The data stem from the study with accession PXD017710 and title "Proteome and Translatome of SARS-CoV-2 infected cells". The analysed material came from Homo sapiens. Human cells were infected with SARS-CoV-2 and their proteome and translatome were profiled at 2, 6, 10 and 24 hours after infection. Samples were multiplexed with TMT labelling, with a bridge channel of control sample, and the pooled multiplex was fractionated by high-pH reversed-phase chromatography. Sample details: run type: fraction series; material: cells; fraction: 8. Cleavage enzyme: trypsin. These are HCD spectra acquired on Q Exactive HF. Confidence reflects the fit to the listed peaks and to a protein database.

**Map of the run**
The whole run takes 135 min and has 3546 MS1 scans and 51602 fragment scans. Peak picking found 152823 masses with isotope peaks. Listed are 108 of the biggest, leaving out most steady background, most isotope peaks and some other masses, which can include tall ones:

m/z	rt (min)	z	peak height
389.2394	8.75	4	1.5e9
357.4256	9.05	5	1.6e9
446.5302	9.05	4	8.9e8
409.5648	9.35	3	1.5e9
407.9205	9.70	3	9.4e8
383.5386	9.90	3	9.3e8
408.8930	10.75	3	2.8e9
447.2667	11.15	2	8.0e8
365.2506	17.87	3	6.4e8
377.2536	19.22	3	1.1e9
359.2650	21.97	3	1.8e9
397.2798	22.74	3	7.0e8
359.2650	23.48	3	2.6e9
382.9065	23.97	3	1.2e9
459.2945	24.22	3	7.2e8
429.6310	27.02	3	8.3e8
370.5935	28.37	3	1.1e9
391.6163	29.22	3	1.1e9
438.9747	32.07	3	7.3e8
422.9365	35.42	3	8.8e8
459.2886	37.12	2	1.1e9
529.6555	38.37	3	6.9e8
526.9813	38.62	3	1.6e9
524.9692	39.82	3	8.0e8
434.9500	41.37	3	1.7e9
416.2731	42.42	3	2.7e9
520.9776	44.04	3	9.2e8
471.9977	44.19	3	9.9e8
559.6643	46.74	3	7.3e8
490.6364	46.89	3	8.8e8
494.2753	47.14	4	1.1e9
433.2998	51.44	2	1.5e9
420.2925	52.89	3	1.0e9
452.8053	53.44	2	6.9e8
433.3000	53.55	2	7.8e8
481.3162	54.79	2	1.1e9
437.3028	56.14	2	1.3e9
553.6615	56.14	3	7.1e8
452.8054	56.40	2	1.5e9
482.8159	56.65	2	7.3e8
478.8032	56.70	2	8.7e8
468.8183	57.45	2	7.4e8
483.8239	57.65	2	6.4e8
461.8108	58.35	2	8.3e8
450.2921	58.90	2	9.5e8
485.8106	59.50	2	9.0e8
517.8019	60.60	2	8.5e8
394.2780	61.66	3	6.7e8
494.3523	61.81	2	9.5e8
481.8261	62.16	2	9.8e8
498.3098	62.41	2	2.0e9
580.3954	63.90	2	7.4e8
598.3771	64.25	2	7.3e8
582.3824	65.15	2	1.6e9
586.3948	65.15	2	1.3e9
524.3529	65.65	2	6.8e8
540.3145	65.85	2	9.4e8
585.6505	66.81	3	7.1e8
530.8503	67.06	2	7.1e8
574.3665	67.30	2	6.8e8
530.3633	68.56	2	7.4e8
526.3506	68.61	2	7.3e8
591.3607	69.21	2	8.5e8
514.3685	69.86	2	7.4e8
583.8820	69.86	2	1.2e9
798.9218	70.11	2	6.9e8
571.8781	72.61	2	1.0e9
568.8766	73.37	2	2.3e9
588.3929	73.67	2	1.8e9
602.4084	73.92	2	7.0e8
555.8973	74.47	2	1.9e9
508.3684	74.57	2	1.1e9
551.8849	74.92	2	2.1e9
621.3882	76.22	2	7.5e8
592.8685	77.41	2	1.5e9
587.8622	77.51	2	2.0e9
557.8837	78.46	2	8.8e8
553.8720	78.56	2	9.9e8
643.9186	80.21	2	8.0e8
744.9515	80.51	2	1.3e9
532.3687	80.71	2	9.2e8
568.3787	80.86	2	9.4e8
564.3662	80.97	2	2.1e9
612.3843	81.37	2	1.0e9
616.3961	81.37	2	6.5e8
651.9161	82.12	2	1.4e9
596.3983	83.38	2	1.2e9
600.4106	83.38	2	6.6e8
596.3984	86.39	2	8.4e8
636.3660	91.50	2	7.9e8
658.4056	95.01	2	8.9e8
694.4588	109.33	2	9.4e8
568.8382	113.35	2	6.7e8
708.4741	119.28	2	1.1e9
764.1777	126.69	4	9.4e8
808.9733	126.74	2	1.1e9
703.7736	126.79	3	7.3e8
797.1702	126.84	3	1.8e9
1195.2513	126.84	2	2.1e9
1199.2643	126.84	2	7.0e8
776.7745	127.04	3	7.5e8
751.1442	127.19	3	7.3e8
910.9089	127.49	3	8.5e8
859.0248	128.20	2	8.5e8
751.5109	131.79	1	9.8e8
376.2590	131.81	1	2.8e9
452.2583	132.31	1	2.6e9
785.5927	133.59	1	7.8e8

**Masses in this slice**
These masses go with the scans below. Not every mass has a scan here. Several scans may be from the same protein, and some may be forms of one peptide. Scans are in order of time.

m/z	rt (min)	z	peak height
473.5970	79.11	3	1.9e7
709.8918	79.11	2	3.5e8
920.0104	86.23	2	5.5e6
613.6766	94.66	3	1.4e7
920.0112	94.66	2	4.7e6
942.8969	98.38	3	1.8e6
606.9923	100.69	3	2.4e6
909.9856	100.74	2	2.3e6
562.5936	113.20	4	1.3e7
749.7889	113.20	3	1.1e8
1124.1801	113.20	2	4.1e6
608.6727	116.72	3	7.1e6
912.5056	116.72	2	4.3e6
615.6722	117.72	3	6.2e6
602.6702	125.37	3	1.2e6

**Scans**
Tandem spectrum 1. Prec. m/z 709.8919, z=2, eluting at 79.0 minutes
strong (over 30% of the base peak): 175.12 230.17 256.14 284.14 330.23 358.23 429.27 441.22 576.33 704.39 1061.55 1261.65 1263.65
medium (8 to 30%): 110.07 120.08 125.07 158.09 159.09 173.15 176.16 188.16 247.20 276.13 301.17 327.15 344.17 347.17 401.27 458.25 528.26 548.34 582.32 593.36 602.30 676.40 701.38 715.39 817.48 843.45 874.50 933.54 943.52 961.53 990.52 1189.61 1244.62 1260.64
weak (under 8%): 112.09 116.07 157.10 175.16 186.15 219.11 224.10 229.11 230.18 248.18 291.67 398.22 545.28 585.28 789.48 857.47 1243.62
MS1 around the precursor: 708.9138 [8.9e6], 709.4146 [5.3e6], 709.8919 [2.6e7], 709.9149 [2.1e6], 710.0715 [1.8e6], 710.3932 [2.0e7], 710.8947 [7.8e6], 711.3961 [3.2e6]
Interpreted peaks:
  175.12 y1+
  458.25 y3+
  545.28 y4+
  602.30 y5+
  715.39 y6+
  843.45 y7+
  990.52 y8+
  1061.55 y9+
  358.23 b1+
  429.27 b2+
  576.33 b3+
  704.39 b4+
  817.48 b5+
  874.50 b6+
  961.53 b7+
  158.09 y1-NH3+
  344.17 y2-NH3+
  441.22 y3-NH3+
  528.26 y4-NH3+
  585.28 y5-NH3+
  857.47 b6-NH3+
  943.52 b7-H2O+
  330.23 a1+
  401.27 a2+
  548.34 a3+
  676.40 a4+
  789.48 a5+
  933.54 a7+
  701.38 prec-NH3++
  219.11 internal AF
  256.14 internal PW-CO
  276.13 internal FQ
  284.14 internal PW
  347.17 internal AFQ
  112.09 Imm-R-NH3
  120.08 Imm-F
  159.09 Imm-W
  230.17 tag ion
First choice: (+229.16)-QAFQIGSPWR 0.99

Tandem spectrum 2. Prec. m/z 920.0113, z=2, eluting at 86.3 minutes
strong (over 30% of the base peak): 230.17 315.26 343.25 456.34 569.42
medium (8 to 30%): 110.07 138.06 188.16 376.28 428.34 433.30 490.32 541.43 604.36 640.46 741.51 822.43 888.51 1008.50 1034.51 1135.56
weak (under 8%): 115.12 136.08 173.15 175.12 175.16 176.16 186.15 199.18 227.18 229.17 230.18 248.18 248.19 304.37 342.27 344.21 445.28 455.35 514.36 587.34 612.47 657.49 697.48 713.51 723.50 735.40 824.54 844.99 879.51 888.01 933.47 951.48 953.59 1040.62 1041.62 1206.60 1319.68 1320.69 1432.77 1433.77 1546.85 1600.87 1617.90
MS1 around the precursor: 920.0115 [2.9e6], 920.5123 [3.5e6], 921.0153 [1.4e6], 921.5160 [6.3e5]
Interpreted peaks:
  376.28 y1+
  433.30 y2+
  490.32 y3+
  604.36 y4+
  735.40 y5+
  822.43 y6+
  951.48 y7+
  343.25 b1+
  456.34 b2+
  569.42 b3+
  640.46 b4+
  741.51 b5+
  587.34 y4-NH3+
  933.47 y7-H2O+
  1034.51 y8-CH4SO+
  1135.56 y9-CH4SO+
  1206.60 y10-CH4SO+
  1319.68 y11-CH4SO+
  1432.77 y12-CH4SO+
  723.50 b5-H2O+
  824.54 b6-CH4SO+
  953.59 b7-CH4SO+
  1040.62 b8-CH4SO+
  315.26 a1+
  428.34 a2+
  541.43 a3+
  612.47 a4+
  713.51 a5+
  888.01 prec-CH4SO++
  199.18 internal LL-CO
  227.18 internal LL
  230.17 tag ion
  1041.62 b8-CH4SO+ isotope
  1320.69 y11-CH4SO+ isotope
  1433.77 y12-CH4SO+ isotope
First choice: (+229.16)-LLLATM(+15.99)ESMNGGK(+229.16) 0.99

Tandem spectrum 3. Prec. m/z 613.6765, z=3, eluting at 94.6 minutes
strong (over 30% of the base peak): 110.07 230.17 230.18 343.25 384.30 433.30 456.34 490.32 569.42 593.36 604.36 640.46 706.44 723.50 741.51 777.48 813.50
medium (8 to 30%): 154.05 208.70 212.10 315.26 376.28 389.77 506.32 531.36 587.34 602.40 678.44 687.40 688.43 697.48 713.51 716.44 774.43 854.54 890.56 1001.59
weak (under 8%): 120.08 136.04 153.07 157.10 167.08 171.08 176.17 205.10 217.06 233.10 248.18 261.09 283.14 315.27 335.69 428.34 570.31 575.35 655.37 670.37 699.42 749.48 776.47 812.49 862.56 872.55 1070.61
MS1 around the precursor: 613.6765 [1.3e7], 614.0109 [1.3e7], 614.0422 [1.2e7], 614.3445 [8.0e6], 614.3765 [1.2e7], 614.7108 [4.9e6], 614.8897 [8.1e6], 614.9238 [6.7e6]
Same neutral mass as scan 2, at another charge, but 8 min later. A modification may sit on another residue here, which would move the fragments between the two sites. The peaks in common include that scan's b2+, b3+, b4+, b5+, y1+, y2+, y3+ and y4+.
Interpreted peaks:
  376.28 y1+
  433.30 y2+
  490.32 y3+
  604.36 y4+
  343.25 b1+
  456.34 b2+
  569.42 b3+
  640.46 b4+
  741.51 b5+
  872.55 b6+
  1001.59 b7+
  587.34 y4-NH3+
  687.40 y5-CH4SO+
  774.43 y6-CH4SO+
  723.50 b5-H2O+
  854.54 b6-H2O+
  1070.61 b8-H2O+
  315.26 a1+
  428.34 a2+
  713.51 a5+
  205.10 internal TM-CO
  233.10 internal TM
  261.09 internal ME
  230.17 tag ion
First choice: (+229.16)-LLLATMESM(+15.99)NGGK(+229.16) 0.99

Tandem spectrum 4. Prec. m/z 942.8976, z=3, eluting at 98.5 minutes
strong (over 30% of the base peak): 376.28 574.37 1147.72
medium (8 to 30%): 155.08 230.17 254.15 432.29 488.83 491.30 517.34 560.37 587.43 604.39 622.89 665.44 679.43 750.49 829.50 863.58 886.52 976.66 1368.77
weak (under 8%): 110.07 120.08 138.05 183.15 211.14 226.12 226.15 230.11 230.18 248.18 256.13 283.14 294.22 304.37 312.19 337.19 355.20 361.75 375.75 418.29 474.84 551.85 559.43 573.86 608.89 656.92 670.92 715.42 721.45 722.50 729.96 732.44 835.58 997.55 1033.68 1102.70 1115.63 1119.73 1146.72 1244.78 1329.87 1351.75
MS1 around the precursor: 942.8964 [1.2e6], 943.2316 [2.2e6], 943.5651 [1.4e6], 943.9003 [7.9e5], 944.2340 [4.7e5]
Interpreted peaks:
  376.28 y1+
  491.30 y2+
  604.39 y3+
  732.44 y4+
  829.50 y5+
  886.52 y6+
  1115.63 y8+
  1368.77 y11+
  587.43 b1+
  294.22 b1++
  750.49 b2+
  375.75 b2++
  863.58 b3+
  432.29 b3++
  976.66 b4+
  488.83 b4++
  1033.68 b5+
  517.34 b5++
  1147.72 b6+
  574.37 b6++
  1244.78 b7+
  622.89 b7++
  679.43 b8++
  729.96 b9++
  715.42 y4-NH3+
  997.55 y7-NH3+
  1351.75 y11-NH3+
  670.92 b8-NH3++
  721.45 b9-NH3++
  559.43 a1+
  722.50 a2+
  835.58 a3+
  1119.73 a6+
  155.08 internal PG
  183.15 internal PL-CO
  211.14 internal PL
  226.12 internal PQ
  230.11 internal TQ
  254.15 internal PGV
  256.13 internal TPG
  283.14 internal QGP
  312.19 internal PLT
  355.20 internal TPGV
  230.17 tag ion
First choice: (+229.16)-K(+229.16)YILGNPLTPGVTQGPQIDK(+229.16) 0.99

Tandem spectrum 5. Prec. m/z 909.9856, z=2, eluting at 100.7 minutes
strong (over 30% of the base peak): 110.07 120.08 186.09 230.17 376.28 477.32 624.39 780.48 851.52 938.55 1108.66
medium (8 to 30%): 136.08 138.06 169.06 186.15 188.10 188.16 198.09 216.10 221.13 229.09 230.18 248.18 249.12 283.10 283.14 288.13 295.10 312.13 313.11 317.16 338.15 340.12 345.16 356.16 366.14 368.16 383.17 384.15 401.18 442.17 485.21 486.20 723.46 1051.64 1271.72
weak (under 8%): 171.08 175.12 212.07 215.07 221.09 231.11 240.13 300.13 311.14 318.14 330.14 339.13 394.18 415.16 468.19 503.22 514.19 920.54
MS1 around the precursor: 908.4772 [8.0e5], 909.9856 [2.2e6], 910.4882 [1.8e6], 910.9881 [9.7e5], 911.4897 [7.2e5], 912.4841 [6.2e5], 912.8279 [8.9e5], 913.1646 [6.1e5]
Interpreted peaks:
  376.28 y1+
  477.32 y2+
  624.39 y3+
  723.46 y4+
  780.48 y5+
  851.52 y6+
  938.55 y7+
  1051.64 y8+
  1108.66 y9+
  1271.72 y10+
  186.09 b2+
  300.13 b3+
  401.18 b4+
  920.54 y7-H2O+
  169.06 b2-NH3+
  283.10 b3-NH3+
  383.17 b4-H2O+
  384.15 b4-NH3+
  188.10 internal NT-CO
  198.09 internal NT-H2O
  216.10 internal NT
  221.09 internal YG
  221.13 internal TF-CO
  229.09 internal NN
  231.11 internal TF-H2O
  249.12 internal TF
  283.14 internal FY-CO
  311.14 internal FY
  312.13 internal NNT-H2O
  330.14 internal NNT
  368.16 internal FYG
  120.08 Imm-F
  136.08 Imm-Y
  230.17 tag ion
First choice: ANNTFYGLSAGVFTK(+229.16) 0.99

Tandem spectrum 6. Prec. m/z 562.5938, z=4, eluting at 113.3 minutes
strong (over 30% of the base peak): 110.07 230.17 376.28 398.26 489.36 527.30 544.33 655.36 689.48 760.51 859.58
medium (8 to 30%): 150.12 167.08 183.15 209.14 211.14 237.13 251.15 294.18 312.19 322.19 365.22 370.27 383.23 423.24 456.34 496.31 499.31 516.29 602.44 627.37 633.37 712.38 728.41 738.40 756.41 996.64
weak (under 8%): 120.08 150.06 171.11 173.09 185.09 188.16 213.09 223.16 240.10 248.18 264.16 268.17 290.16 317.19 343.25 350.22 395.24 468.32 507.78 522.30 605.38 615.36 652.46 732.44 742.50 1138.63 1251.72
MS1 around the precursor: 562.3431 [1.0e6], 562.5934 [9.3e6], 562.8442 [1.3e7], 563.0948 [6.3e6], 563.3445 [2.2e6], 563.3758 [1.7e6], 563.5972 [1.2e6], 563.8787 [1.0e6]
Interpreted peaks:
  376.28 y1+
  489.36 y2+
  602.44 y3+
  689.48 y4+
  760.51 y5+
  859.58 y6+
  996.64 y7+
  398.26 b2+
  527.30 b3+
  655.36 b4+
  756.41 b5+
  1138.63 b9+
  1251.72 b10+
  742.50 y5-H2O+
  738.40 b5-H2O+
  370.27 a2+
  499.31 a3+
  627.37 a4+
  728.41 a5+
  171.11 internal VA
  173.09 internal TA
  183.15 internal PL-CO
  209.14 internal HV-CO
  211.14 internal PL
  223.16 internal LH-CO
  237.13 internal HV
  251.15 internal LH
  294.18 internal TPL-H2O
  312.19 internal TPL
  322.19 internal ALH
  350.22 internal LHV
  383.23 internal PLTA
  423.24 internal TALH
  496.31 internal PLTAL
  633.37 internal PLTALH
  110.07 Imm-H
  230.17 tag ion
First choice: (+229.16)-PAEQTPLTALHVASLIK(+229.16) 0.99

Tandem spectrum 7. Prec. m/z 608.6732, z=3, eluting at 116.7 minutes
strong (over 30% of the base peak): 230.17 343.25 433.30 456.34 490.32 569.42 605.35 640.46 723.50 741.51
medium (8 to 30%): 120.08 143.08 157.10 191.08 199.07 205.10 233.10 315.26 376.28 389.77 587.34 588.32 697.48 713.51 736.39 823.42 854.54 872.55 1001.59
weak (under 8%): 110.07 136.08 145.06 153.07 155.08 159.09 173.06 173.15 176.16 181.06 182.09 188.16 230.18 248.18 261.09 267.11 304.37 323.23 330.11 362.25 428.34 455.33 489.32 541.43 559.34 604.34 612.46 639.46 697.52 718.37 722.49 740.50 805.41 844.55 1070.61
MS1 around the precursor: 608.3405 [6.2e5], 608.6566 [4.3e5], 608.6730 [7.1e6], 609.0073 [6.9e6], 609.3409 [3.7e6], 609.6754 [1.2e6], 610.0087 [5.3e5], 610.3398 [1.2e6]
Compared with scan 3, this peptide measures about 15.01 Da lighter. Recurring here: scan 3's b3+, b4+, b5+, b6+, b7+, y1+, y2+ and y3+.
Interpreted peaks:
  376.28 y1+
  433.30 y2+
  490.32 y3+
  605.35 y4+
  736.39 y5+
  823.42 y6+
  343.25 b1+
  456.34 b2+
  569.42 b3+
  640.46 b4+
  741.51 b5+
  872.55 b6+
  1001.59 b7+
  587.34 y4-H2O+
  588.32 y4-NH3+
  805.41 y6-H2O+
  723.50 b5-H2O+
  854.54 b6-H2O+
  1070.61 b8-H2O+
  315.26 a1+
  428.34 a2+
  541.43 a3+
  612.46 a4+
  713.51 a5+
  844.55 a6+
  145.06 internal N(+0.98)G-CO
  173.06 internal N(+0.98)G
  205.10 internal TM-CO
  233.10 internal TM
  261.09 internal ME
  230.17 tag ion
First choice: (+229.16)-LLLATMESMN(+0.98)GGK(+229.16) 0.99

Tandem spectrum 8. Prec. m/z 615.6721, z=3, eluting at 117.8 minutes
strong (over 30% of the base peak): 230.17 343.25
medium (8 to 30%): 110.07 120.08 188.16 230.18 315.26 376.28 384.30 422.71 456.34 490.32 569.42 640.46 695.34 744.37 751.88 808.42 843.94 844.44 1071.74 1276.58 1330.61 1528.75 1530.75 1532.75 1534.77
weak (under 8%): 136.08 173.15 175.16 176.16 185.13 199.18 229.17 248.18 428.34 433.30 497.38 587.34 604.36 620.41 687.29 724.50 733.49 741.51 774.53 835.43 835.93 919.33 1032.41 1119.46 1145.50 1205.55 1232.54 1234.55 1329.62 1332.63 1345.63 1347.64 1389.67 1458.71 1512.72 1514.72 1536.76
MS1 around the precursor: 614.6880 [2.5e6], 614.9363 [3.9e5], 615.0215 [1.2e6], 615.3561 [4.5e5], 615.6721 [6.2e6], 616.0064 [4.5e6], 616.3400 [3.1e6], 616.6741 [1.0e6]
Against scan 2, the neutral mass is about 5.99 Da heavier. Recurring here: that scan's b2+, b3+, b4+, b5+, y1+, y2+, y3+ and y4+.
Interpreted peaks:
  376.28 y1+
  433.30 y2+
  490.32 y3+
  604.36 y4+
  1205.55 y9+
  1276.58 y10+
  1389.67 y11+
  695.34 y11++
  751.88 y12++
  343.25 b1+
  456.34 b2+
  569.42 b3+
  640.46 b4+
  741.51 b5+
  587.34 y4-NH3+
  315.26 a1+
  428.34 a2+
  230.17 tag ion
First choice: (+229.16)-LLLATMESMNGGK(+229.16) plus a sodium ion in place of a proton (+21.982 Da), site not determined 0.90

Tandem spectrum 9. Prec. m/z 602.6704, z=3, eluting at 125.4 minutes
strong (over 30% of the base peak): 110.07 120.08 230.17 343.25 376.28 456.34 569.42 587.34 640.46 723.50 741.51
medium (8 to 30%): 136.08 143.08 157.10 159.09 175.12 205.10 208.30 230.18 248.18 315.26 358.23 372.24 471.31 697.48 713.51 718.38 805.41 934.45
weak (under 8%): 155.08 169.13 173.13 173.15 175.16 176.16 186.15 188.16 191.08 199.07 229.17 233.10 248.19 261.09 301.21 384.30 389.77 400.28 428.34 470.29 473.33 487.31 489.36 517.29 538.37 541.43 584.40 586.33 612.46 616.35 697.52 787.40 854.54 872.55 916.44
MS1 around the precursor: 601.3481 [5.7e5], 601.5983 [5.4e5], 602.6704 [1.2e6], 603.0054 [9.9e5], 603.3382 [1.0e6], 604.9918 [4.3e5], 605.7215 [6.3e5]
Compared with scan 7, the neutral mass is about 18.01 Da lighter. The peaks in common include that scan's b1+, b2+, b3+, b4+, b5+, b6+ and y1+. Shifted by that mass: that scan's y4+ to 587.34, y5+ to 718.38, y6+ to 805.41.
Interpreted peaks:
  376.28 y1+
  587.34 y4+
  718.38 y5+
  805.41 y6+
  934.45 y7+
  343.25 b1+
  456.34 b2+
  569.42 b3+
  640.46 b4+
  741.51 b5+
  872.55 b6+
  787.40 y6-H2O+
  916.44 y7-H2O+
  723.50 b5-H2O+
  854.54 b6-H2O+
  315.26 a1+
  428.34 a2+
  541.43 a3+
  612.46 a4+
  713.51 a5+
  205.10 internal TM-CO
  233.10 internal TM
  261.09 internal ME
  230.17 tag ion
First choice: (+229.16)-LLLATMESMN(-17.03)GGK(+229.16) 0.70 or other 0.30

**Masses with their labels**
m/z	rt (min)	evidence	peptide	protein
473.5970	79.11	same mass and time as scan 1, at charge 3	(+229.16)-QAFQIGSPWR	ALDH1A1
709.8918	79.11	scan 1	(+229.16)-QAFQIGSPWR	ALDH1A1
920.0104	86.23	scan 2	(+229.16)-LLLATM(+15.99)ESMNGGK(+229.16)	ALDH1A1
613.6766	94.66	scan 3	(+229.16)-LLLATMESM(+15.99)NGGK(+229.16)	ALDH1A1
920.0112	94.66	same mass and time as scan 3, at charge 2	(+229.16)-LLLATMESM(+15.99)NGGK(+229.16)	ALDH1A1
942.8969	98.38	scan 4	(+229.16)-K(+229.16)YILGNPLTPGVTQGPQIDK(+229.16)	ALDH1A1
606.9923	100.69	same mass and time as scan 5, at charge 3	ANNTFYGLSAGVFTK(+229.16)	ALDH1A1
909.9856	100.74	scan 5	ANNTFYGLSAGVFTK(+229.16)	ALDH1A1
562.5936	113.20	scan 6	(+229.16)-PAEQTPLTALHVASLIK(+229.16)	ALDH1A1
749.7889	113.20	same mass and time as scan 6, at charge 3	(+229.16)-PAEQTPLTALHVASLIK(+229.16)	ALDH1A1
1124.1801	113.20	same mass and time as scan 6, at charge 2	(+229.16)-PAEQTPLTALHVASLIK(+229.16)	ALDH1A1
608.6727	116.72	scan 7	(+229.16)-LLLATMESMN(+0.98)GGK(+229.16)	ALDH1A1
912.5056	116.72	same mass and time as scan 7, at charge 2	(+229.16)-LLLATMESMN(+0.98)GGK(+229.16)	ALDH1A1
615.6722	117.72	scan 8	(+229.16)-LLLATMESMNGGK(+229.16) + a sodium ion in place of a proton (+21.982 Da) (site open)	ALDH1A1
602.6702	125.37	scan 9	(+229.16)-LLLATMESMN(-17.03)GGK(+229.16) (uncertain)	ALDH1A1, if the peptide is right

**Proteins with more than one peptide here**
- Scans 1, 2, 3, 4, 5, 6, 7 and 8: 5 peptides of Aldehyde dehydrogenase 1A1 (ALDH1A1, P00352). These scans cover residues 69-78, 101-113, 194-210, 329-348 and 421-435 of its 501 residues. Scan 9 may belong here too.